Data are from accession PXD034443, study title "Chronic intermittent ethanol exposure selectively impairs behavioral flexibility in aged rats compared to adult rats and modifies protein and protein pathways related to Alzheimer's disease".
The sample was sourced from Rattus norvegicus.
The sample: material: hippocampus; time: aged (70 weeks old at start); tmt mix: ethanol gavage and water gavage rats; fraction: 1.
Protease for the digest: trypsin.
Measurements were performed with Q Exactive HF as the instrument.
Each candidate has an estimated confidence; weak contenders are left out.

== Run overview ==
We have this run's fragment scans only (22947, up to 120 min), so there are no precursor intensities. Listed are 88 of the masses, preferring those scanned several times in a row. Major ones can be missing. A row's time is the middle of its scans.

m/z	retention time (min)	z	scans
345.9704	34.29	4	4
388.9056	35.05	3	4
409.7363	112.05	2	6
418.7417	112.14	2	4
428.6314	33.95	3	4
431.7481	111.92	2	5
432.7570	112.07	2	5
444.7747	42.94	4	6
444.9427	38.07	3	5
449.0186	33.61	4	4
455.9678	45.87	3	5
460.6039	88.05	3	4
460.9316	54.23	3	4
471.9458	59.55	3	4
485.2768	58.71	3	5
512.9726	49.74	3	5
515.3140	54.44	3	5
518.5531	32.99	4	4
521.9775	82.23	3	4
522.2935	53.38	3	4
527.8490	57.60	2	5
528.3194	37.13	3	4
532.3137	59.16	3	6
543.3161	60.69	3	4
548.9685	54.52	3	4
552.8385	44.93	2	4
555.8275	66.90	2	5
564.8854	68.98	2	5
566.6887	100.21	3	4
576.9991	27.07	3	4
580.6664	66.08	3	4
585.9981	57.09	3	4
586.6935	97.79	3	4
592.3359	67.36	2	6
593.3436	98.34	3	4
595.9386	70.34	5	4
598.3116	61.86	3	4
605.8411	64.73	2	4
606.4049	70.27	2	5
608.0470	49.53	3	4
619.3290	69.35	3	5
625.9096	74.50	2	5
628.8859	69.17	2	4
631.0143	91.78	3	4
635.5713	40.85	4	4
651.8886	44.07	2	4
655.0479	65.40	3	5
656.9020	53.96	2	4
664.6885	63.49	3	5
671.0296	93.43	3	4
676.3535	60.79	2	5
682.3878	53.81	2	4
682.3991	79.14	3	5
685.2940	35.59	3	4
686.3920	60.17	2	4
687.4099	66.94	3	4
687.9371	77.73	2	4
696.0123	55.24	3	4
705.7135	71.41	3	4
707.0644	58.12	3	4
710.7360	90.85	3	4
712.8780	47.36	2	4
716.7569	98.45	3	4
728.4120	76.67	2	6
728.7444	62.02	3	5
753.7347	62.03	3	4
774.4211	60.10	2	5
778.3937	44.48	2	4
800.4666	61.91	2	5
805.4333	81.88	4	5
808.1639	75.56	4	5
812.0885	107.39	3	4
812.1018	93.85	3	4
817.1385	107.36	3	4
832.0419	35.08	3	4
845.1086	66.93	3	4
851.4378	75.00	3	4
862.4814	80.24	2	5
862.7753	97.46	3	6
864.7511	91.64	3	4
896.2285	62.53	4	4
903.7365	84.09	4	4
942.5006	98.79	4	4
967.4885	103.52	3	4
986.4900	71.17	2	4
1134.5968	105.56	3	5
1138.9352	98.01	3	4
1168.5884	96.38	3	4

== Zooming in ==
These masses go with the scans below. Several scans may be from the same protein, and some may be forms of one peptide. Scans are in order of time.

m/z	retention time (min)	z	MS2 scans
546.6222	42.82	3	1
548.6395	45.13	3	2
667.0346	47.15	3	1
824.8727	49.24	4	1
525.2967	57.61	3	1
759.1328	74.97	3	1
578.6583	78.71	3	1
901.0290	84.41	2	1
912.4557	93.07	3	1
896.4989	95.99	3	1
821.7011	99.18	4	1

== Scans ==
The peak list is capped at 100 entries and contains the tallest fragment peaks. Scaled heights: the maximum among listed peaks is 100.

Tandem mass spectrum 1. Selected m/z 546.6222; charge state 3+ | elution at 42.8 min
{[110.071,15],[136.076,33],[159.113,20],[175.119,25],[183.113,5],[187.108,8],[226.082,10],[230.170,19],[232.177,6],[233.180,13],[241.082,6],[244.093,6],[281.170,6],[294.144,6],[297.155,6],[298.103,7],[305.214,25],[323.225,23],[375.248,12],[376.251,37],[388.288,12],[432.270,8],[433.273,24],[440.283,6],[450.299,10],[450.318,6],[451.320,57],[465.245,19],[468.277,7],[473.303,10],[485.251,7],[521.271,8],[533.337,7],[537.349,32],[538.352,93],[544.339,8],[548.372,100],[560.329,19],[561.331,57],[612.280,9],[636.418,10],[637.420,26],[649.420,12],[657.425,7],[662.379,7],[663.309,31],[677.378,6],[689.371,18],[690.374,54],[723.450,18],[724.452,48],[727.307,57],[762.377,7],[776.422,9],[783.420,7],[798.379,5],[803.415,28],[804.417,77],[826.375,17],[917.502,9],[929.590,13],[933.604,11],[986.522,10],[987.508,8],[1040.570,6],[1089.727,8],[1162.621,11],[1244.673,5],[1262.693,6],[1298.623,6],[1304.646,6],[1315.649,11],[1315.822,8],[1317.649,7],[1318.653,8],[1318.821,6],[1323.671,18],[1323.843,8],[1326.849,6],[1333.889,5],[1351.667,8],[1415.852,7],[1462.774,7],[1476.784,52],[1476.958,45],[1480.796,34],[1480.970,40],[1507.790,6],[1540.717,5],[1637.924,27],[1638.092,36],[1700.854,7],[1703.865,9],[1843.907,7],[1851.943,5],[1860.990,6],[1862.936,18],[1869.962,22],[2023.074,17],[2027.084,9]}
Best candidate: (+304.21)-C(+57.02)M(+15.99)DVYTPK(+304.21)
Estimated confidence: confident
Protein: Casein kinase II subunit beta (Csnk2b, P67874)
Ion assignments: 451.320 = y1, 548.372 = y2, 649.420 = y3, 465.245 = b1, 612.280 = b2, 727.307 = b3, 826.375 = b4, 663.309 = b3-CH4SO, 762.377 = b4-CH4SO, 798.379 = a4, 136.076 = immonium Y, 305.214 = whole tag

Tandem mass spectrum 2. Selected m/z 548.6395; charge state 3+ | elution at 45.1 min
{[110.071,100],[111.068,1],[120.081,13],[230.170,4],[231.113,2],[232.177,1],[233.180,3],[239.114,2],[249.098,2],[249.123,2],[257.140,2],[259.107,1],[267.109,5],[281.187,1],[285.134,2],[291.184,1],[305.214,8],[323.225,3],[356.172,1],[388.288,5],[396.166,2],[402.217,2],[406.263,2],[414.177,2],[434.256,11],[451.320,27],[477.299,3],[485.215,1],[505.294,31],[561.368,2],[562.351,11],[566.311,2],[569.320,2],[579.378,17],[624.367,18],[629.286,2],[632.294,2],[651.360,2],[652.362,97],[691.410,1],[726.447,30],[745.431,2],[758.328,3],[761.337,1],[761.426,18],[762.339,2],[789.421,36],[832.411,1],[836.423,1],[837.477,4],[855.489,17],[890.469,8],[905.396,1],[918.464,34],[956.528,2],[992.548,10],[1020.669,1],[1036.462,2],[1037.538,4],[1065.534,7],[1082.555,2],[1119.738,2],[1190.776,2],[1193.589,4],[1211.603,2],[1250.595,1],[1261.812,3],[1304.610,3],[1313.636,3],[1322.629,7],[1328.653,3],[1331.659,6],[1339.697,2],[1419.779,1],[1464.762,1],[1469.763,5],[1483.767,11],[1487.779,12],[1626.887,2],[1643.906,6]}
Best candidate: (+304.21)-EAFHEFQK(+304.21)
Estimated confidence: confident
Protein: Phosphorylase b kinase regulatory subunit (Phkb, A0A8I5Y5Q0)
Ion assignments: 451.320 = y1, 579.378 = y2, 726.447 = y3, 855.489 = y4, 992.548 = y5, 434.256 = b1, 505.294 = b2, 652.362 = b3, 789.421 = b4, 918.464 = b5, 1065.534 = b6, 1193.589 = b7, 561.368 = y2-H2O, 562.351 = y2-NH3, 837.477 = y4-H2O, 406.263 = a1, 477.299 = a2, 624.367 = a3, 761.426 = a4, 890.469 = a5, 1037.538 = a6, 1643.906 = prec, 239.114 = int(HE-CO), 249.098 = int(HE-H2O), 257.140 = int(FH-CO), 267.109 = int(HE), 285.134 = int(FH), 356.172 = int(AFH), 396.166 = int(FHE-H2O), 414.177 = int(FHE), 485.215 = int(AFHE), 110.071 = immonium H, 120.081 = immonium F, 305.214 = whole tag

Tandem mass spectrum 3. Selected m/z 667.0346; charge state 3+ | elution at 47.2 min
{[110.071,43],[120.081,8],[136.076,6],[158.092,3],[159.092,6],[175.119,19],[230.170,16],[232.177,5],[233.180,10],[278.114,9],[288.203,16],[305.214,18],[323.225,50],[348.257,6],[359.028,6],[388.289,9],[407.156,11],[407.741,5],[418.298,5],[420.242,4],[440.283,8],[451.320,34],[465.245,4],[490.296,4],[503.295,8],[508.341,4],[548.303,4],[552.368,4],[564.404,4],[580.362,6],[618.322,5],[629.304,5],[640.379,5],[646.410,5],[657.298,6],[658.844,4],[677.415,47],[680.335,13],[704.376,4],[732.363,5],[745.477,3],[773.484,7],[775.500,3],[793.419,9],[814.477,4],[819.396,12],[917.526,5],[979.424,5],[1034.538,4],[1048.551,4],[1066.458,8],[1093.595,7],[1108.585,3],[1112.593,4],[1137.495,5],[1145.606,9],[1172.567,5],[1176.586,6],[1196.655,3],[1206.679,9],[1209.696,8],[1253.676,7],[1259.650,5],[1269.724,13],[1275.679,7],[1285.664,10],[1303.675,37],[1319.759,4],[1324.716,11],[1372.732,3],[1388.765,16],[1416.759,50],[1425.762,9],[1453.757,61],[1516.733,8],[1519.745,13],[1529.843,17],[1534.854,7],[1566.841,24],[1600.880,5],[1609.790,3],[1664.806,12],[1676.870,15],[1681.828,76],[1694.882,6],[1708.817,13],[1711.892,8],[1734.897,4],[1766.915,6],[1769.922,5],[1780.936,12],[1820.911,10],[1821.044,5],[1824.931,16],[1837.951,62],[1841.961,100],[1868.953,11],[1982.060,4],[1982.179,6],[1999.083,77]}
Best candidate: not identified

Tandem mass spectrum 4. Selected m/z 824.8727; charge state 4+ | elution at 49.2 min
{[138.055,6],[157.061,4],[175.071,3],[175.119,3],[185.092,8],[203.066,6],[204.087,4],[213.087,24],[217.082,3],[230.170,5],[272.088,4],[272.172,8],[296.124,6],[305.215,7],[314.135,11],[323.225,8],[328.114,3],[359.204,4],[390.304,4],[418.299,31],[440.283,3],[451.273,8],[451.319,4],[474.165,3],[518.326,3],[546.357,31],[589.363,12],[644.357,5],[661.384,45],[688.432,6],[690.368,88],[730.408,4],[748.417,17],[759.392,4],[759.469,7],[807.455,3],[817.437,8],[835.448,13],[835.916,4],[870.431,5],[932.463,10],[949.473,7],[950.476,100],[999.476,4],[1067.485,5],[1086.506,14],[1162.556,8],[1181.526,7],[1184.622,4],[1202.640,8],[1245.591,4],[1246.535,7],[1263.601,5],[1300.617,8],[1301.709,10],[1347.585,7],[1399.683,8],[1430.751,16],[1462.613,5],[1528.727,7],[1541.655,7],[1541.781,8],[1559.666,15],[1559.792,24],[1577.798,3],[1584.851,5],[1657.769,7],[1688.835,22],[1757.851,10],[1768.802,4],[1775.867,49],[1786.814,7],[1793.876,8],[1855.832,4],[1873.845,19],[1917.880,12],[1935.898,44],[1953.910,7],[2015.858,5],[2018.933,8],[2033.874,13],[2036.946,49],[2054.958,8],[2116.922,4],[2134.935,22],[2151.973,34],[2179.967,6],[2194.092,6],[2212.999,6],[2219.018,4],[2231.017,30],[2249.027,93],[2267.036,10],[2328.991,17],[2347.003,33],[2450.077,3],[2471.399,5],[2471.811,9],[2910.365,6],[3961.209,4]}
Best candidate: (+304.21)-LQDSSDPDTC(+57.02)SEEEVSSRLS(+79.97)PPHSPR
Estimated confidence: probable
Other contenders: (+304.21)-LQDSSDPDTC(+57.02)SEEEVS(+79.97)SRLSPPHSPR - unlikely
The doubt is over which residue is modified.
Protein: Rho guanine nucleotide exchange factor 2 (Arhgef2, Q5FVC2)
Ion assignments, taking the likeliest candidate: 175.119 = y1, 272.172 = y2, 359.204 = y3, 690.368 = y6, 1300.617 = y11, 1399.683 = y12, 1528.727 = y13, 1657.769 = y14, 1786.814 = y15, 1873.845 = y16, 2033.874 = y17, 2134.935 = y18, 2347.003 = y20, 418.299 = b1, 546.357 = b2, 661.384 = b3, 748.417 = b4, 835.448 = b5, 950.476 = b6, 1162.556 = b8, 1263.601 = b9, 759.392 = y7-H3PO4, 1202.640 = y11-H3PO4, 1301.709 = y12-H3PO4, 1430.751 = y13-H3PO4, 1559.792 = y14-H3PO4, 1688.835 = y15-H3PO4, 1768.802 = y15-H2O, 1775.867 = y16-H3PO4, 1855.832 = y16-H2O, 1935.898 = y17-H3PO4, 2015.858 = y17-H2O, 2036.946 = y18-H3PO4, 2116.922 = y18-H2O, 2151.973 = y19-H3PO4, 2249.027 = y20-H3PO4, 2328.991 = y20-H2O, 644.357 = b3-NH3, 730.408 = b4-H2O, 817.437 = b5-H2O, 932.463 = b6-H2O, 1245.591 = b9-H2O, 390.304 = a1, 807.455 = a5, 157.061 = int(SS-H2O), 175.071 = int(SS), 185.092 = int(SP), 203.066 = int(DS), 213.087 = int(DP), 217.082 = int(DT), 296.124 = int(PDT-H2O), 314.135 = int(PDT), 328.114 = int(DPD), 474.165 = int(PDTC(+57.02)), 305.215 = whole tag

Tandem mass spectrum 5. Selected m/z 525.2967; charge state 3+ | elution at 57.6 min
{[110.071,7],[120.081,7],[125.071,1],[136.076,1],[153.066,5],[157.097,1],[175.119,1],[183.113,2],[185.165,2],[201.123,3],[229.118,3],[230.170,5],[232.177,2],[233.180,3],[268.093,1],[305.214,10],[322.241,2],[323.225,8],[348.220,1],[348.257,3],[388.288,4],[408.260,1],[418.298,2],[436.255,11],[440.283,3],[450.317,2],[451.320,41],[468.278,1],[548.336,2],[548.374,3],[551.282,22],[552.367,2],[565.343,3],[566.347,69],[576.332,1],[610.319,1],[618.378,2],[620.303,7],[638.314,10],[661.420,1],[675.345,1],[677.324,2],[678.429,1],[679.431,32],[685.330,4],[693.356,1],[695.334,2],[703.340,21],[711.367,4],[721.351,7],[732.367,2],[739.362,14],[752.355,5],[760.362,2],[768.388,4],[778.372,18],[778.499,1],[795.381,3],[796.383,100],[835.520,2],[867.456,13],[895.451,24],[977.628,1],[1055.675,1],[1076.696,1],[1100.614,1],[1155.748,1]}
Best candidate: (+304.21)-MDSTGVLDK(+304.21)
Estimated confidence: confident
Protein: Adenylate cyclase type 2 (Adcy2, P26769)
Ion assignments: 451.320 = y1, 566.347 = y2, 679.431 = y3, 778.499 = y4, 835.520 = y5, 436.255 = b1, 551.282 = b2, 638.314 = b3, 739.362 = b4, 796.383 = b5, 895.451 = b6, 548.336 = y2-H2O, 661.420 = y3-H2O, 620.303 = b3-H2O, 721.351 = b4-H2O, 778.372 = b5-H2O, 408.260 = a1, 610.319 = a3, 711.367 = a4, 768.388 = a5, 867.456 = a6, 157.097 = int(GV), 201.123 = int(LD-CO), 229.118 = int(LD), 305.214 = whole tag

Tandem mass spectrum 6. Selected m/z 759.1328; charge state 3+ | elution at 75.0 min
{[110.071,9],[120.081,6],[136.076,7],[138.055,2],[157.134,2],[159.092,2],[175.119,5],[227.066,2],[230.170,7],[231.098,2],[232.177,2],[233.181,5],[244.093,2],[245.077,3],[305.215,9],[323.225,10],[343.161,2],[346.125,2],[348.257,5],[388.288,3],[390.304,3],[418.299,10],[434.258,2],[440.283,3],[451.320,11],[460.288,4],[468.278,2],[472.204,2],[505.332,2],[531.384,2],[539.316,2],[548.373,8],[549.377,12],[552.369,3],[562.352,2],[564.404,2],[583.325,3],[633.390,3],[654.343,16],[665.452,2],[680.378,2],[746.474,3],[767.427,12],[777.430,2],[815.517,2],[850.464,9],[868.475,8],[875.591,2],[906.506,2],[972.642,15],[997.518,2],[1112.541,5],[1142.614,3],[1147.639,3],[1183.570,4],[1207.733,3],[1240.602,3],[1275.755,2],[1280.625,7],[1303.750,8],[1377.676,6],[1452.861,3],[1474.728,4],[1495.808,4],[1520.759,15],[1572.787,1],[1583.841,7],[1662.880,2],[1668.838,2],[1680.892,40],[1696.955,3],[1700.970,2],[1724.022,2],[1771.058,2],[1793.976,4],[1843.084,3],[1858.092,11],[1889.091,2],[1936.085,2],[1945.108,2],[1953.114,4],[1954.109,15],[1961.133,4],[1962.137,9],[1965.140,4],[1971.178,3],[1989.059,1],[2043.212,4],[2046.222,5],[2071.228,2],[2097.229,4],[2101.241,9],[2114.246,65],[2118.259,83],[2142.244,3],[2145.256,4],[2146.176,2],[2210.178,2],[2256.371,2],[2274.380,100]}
Best candidate: (+304.21)-LSGALC(+57.02)LQRPPLITK(+304.21)
Estimated confidence: probable
Protein: Large ribosomal subunit protein mL46 (Mrpl46, Q5RK00)
Ion assignments: 451.320 = y1, 552.369 = y2, 665.452 = y3, 875.591 = y5, 972.642 = y6, 1771.058 = y13, 1858.092 = y14, 418.299 = b1, 505.332 = b2, 562.352 = b3, 633.390 = b4, 746.474 = b5, 906.506 = b6, 1147.639 = b8, 1303.750 = b9, 1724.022 = b13, 390.304 = a1, 1275.755 = a9, 305.215 = whole tag

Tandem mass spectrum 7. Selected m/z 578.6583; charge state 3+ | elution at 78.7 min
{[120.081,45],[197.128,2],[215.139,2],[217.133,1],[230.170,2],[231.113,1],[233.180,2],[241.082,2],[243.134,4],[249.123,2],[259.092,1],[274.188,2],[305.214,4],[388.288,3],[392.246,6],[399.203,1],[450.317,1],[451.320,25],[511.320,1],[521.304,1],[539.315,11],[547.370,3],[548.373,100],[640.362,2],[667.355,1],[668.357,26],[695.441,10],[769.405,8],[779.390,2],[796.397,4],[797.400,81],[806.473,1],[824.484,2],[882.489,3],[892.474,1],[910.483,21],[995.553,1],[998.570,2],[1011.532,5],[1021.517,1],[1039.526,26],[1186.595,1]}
Best candidate: (+304.21)-SFEELEFPK(+304.21)
Estimated confidence: confident
Protein: Phosphorylase b kinase regulatory subunit (Phkb, A0A8I5Y5Q0)
Ion assignments: 451.320 = y1, 548.373 = y2, 695.441 = y3, 824.484 = y4, 392.246 = b1, 539.315 = b2, 668.357 = b3, 797.400 = b4, 910.483 = b5, 1039.526 = b6, 1186.595 = b7, 806.473 = y4-H2O, 521.304 = b2-H2O, 779.390 = b4-H2O, 892.474 = b5-H2O, 1021.517 = b6-H2O, 511.320 = a2, 640.362 = a3, 769.405 = a4, 882.489 = a5, 1011.532 = a6, 215.139 = int(EL-CO), 241.082 = int(EE-H2O), 243.134 = int(EL), 259.092 = int(EE), 120.081 = immonium F, 305.214 = whole tag

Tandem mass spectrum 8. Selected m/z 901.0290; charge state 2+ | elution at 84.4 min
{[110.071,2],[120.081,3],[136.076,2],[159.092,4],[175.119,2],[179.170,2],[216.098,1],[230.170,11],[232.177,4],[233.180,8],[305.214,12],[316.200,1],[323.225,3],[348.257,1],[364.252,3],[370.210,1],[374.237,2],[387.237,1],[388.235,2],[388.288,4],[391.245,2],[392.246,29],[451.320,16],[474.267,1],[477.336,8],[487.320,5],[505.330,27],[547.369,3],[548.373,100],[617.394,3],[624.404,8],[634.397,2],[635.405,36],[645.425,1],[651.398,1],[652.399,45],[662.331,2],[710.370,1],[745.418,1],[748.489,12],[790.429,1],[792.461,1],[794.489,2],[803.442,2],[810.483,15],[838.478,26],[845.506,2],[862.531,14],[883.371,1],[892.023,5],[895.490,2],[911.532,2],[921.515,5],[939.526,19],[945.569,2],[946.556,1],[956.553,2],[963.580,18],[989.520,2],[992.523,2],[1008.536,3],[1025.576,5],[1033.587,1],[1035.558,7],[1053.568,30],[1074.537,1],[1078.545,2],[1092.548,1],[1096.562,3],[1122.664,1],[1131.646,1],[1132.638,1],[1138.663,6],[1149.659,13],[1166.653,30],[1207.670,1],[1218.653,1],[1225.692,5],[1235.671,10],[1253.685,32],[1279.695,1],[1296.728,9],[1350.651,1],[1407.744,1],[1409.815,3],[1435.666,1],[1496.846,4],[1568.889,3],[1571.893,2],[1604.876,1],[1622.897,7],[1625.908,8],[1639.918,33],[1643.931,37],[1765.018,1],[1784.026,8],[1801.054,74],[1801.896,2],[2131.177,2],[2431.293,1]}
Best candidate: (+304.21)-SIFWTNLSPK(+304.21)
Estimated confidence: confident
Protein: Superoxide dismutase [Mn], mitochondrial (Sod2, P07895)
Ion assignments: 451.320 = y1, 548.373 = y2, 635.405 = y3, 748.489 = y4, 862.531 = y5, 963.580 = y6, 1149.659 = y7, 1296.728 = y8, 1409.815 = y9, 392.246 = b1, 505.330 = b2, 652.399 = b3, 838.478 = b4, 939.526 = b5, 1053.568 = b6, 1166.653 = b7, 1253.685 = b8, 617.394 = y3-H2O, 845.506 = y5-NH3, 945.569 = y6-H2O, 946.556 = y6-NH3, 1131.646 = y7-H2O, 1132.638 = y7-NH3, 1279.695 = y8-NH3, 487.320 = b2-H2O, 921.515 = b5-H2O, 1035.558 = b6-H2O, 1235.671 = b8-H2O, 364.252 = a1, 477.336 = a2, 624.404 = a3, 810.483 = a4, 911.532 = a5, 1025.576 = a6, 1138.663 = a7, 1225.692 = a8, 892.023 = prec-H2O++, 1801.054 = prec, 216.098 = int(TN), 120.081 = immonium F, 159.092 = immonium W, 305.214 = whole tag

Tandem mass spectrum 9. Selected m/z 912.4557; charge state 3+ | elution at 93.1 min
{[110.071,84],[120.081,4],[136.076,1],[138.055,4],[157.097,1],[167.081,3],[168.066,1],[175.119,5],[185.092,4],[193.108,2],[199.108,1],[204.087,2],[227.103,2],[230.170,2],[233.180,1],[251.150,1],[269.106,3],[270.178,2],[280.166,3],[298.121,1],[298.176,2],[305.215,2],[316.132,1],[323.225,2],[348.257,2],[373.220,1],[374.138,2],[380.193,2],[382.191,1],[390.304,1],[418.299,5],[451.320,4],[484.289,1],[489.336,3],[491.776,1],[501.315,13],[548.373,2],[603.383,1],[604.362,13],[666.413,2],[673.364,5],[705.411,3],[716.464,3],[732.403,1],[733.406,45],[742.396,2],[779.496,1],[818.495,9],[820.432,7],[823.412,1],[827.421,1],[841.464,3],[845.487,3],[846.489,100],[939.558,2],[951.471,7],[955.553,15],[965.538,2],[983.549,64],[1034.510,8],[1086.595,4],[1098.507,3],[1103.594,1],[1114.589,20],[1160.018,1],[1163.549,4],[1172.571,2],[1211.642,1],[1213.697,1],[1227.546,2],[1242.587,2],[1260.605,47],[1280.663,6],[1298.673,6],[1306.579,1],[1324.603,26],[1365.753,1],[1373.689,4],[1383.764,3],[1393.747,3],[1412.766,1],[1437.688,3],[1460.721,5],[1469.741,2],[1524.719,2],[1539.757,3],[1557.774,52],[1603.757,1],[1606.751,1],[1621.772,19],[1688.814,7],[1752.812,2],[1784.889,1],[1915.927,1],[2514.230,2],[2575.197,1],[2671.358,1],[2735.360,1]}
Best candidate: (+304.21)-LADELHMPSLPEM(+15.99)MFGDNVLR
Estimated confidence: confident
Protein: TIP41-like protein (Tiprl, A2VCX1)
Ion assignments: 175.119 = y1, 501.315 = y4, 673.364 = y6, 820.432 = y7, 951.471 = y8, 1098.507 = y9, 1227.546 = y10, 1324.603 = y11, 1437.688 = y12, 1524.719 = y13, 1621.772 = y14, 1752.812 = y15, 418.299 = b1, 489.336 = b2, 604.362 = b3, 733.406 = b4, 846.489 = b5, 983.549 = b6, 1114.589 = b7, 1211.642 = b8, 1298.673 = b9, 1784.889 = b13, 1915.927 = b14, 484.289 = y4-NH3, 1034.510 = y9-CH4SO, 1163.549 = y10-CH4SO, 1260.605 = y11-CH4SO, 1373.689 = y12-CH4SO, 1460.721 = y13-CH4SO, 1557.774 = y14-CH4SO, 1603.757 = y14-H2O, 1688.814 = y15-CH4SO, 965.538 = b6-H2O, 1280.663 = b9-H2O, 1393.747 = b10-H2O, 390.304 = a1, 705.411 = a4, 818.495 = a5, 955.553 = a6, 1086.595 = a7, 2735.360 = prec, 157.097 = int(PS-CO), 167.081 = int(PS-H2O), 185.092 = int(PS), 199.108 = int(PE-CO), 227.103 = int(PE), 251.150 = int(LH), 269.106 = int(HM), 280.166 = int(PSL-H2O), 298.121 = int(MPS-H2O), 298.176 = int(PSL), 316.132 = int(MPS), 374.138 = int(PEM(+15.99)), 380.193 = int(ELH), 382.191 = int(LHM), 110.071 = immonium H, 120.081 = immonium F, 305.215 = whole tag

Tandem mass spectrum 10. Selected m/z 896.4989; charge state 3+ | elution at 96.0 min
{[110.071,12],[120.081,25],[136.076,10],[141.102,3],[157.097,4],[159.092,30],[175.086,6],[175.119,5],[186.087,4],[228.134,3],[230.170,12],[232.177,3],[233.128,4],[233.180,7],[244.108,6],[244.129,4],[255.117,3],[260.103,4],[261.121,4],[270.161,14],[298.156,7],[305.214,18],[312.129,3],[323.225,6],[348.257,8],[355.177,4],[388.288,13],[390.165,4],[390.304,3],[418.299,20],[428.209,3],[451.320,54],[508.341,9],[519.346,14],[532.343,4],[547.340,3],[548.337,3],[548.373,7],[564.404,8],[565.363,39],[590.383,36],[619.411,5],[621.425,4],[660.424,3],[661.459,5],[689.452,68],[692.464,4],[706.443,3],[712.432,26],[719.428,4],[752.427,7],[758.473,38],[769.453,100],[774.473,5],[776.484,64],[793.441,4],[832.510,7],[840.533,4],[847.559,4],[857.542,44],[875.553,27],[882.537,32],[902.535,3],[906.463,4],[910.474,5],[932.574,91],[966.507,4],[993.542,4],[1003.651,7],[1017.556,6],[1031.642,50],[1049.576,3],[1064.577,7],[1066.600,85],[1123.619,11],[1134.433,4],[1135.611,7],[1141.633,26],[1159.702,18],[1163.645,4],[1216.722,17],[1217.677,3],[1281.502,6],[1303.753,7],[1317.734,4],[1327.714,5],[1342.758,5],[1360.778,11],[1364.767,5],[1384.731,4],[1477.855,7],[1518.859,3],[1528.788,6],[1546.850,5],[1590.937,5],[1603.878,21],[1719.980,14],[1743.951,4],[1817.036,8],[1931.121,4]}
Best candidate: (+304.21)-LTAVSVGVQGSGWGW(+15.99)LGFNK(+304.21)
Estimated confidence: probable
Protein: Superoxide dismutase [Mn], mitochondrial (Sod2, P07895)
Ion assignments: 451.320 = y1, 565.363 = y2, 712.432 = y3, 769.453 = y4, 882.537 = y5, 1141.633 = y7, 1327.714 = y8, 1384.731 = y9, 1528.788 = y11, 418.299 = b1, 519.346 = b2, 590.383 = b3, 689.452 = b4, 776.484 = b5, 875.553 = b6, 932.574 = b7, 1031.642 = b8, 1159.702 = b9, 1216.722 = b10, 1303.753 = b11, 1360.778 = b12, 1546.850 = b13, 1603.878 = b14, 548.337 = y2-NH3, 752.427 = y4-NH3, 758.473 = b5-H2O, 857.542 = b6-H2O, 1342.758 = b12-H2O, 390.304 = a1, 661.459 = a4, 847.559 = a6, 1003.651 = a8, 1518.859 = a13, 157.097 = int(VG), 186.087 = int(QG), 228.134 = int(VQ), 244.108 = int(GW), 244.129 = int(SVG), 260.103 = int(GW(+15.99)), 120.081 = immonium F, 159.092 = immonium W, 305.214 = whole tag

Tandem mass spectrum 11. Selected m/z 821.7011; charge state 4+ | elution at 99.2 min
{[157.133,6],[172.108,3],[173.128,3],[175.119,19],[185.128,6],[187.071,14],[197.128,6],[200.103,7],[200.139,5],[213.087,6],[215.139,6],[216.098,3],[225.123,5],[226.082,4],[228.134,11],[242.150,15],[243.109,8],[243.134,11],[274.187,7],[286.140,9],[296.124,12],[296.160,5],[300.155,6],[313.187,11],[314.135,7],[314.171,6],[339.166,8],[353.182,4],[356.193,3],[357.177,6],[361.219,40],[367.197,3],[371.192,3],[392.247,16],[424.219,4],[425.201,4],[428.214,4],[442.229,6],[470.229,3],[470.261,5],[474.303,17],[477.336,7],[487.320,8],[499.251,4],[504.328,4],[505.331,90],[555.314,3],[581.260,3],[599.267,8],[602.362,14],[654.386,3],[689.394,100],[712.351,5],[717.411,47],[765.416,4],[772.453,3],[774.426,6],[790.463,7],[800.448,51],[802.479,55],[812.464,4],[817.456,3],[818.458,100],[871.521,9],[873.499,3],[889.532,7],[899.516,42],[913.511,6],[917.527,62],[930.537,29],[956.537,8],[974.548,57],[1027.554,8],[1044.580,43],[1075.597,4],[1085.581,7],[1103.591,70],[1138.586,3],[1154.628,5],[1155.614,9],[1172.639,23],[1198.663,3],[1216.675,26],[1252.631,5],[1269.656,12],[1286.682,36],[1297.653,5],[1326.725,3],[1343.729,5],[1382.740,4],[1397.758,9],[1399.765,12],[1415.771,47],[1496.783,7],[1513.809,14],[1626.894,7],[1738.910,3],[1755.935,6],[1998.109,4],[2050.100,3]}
Best candidate: (+304.21)-SIPDTVGELQAIELNLNQNQISQISVR
Estimated confidence: confident
Protein: Leucine-rich repeat-containing protein 57 (Lrrc57, Q5FVI3)
Ion assignments: 175.119 = y1, 274.187 = y2, 361.219 = y3, 474.303 = y4, 602.362 = y5, 689.394 = y6, 802.479 = y7, 930.537 = y8, 1044.580 = y9, 1172.639 = y10, 1286.682 = y11, 1399.765 = y12, 1513.809 = y13, 1626.894 = y14, 1755.935 = y15, 392.247 = b1, 505.331 = b2, 717.411 = b4, 818.458 = b5, 917.527 = b6, 974.548 = b7, 1103.591 = b8, 1216.675 = b9, 1415.771 = b11, 1998.109 = b16, 172.108 = y3-H2O++, 913.511 = y8-NH3, 1027.554 = y9-NH3, 1154.628 = y10-H2O, 1269.656 = y11-NH3, 1382.740 = y12-NH3, 1496.783 = y13-NH3, 1738.910 = y15-NH3, 2050.100 = y18-H2O, 487.320 = b2-H2O, 800.448 = b5-H2O, 899.516 = b6-H2O, 956.537 = b7-H2O, 1085.581 = b8-H2O, 1198.663 = b9-H2O, 1326.725 = b10-H2O, 1397.758 = b11-H2O, 477.336 = a2, 790.463 = a5, 889.532 = a6, 1075.597 = a8, 157.133 = int(AI-CO), 185.128 = int(AI), 187.071 = int(GE), 200.103 = int(QA), 200.139 = int(LN-CO), 213.087 = int(PD), 215.139 = int(EL-CO), 216.098 = int(SQ), 225.123 = int(EL-H2O), 228.134 = int(LN), 242.150 = int(LQ), 243.109 = int(NQ), 243.134 = int(EL), 286.140 = int(VGE), 296.124 = int(PDT-H2O), 296.160 = int(AIE-H2O), 300.155 = int(GEL), 313.187 = int(LQA), 314.135 = int(PDT), 314.171 = int(AIE), 339.166 = int(ELN-H2O), 353.182 = int(ELQ-H2O), 356.193 = int(LNQ), 357.177 = int(ELN), 371.192 = int(ELQ), 428.214 = int(GELQ), 442.229 = int(ELQA), 470.261 = int(IELN), 599.267 = int(PDTVGE)

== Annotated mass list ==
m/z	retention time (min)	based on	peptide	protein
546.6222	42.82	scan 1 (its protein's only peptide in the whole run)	(+304.21)-C(+57.02)M(+15.99)DVYTPK(+304.21)	Csnk2b (rests on one peptide)
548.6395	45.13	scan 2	(+304.21)-EAFHEFQK(+304.21)	Phkb
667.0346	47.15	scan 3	not assigned	-
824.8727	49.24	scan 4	(+304.21)-LQDSSDPDTC(+57.02)SEEEVSSRLS(+79.97)PPHSPR (site uncertain)	Arhgef2
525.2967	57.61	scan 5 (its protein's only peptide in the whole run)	(+304.21)-MDSTGVLDK(+304.21)	Adcy2 (rests on one peptide)
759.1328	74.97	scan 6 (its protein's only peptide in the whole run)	(+304.21)-LSGALC(+57.02)LQRPPLITK(+304.21)	Mrpl46 (rests on one peptide)
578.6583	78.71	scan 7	(+304.21)-SFEELEFPK(+304.21)	Phkb
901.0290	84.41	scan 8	(+304.21)-SIFWTNLSPK(+304.21)	Sod2
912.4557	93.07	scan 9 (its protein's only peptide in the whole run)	(+304.21)-LADELHMPSLPEM(+15.99)MFGDNVLR	Tiprl (rests on one peptide)
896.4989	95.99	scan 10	(+304.21)-LTAVSVGVQGSGWGW(+15.99)LGFNK(+304.21)	Sod2
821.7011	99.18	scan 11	(+304.21)-SIPDTVGELQAIELNLNQNQISQISVR	Lrrc57

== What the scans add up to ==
- Scans 2 and 7: 2 peptides of Phosphorylase b kinase regulatory subunit (Phkb, A0A8I5Y5Q0). These scans cover residues 684-692 and 1030-1037 of its 1093 residues.
- Scans 8 and 10: 2 peptides of Superoxide dismutase [Mn], mitochondrial (Sod2, P07895). These scans cover residues 99-108 and 135-154 of its 222 residues.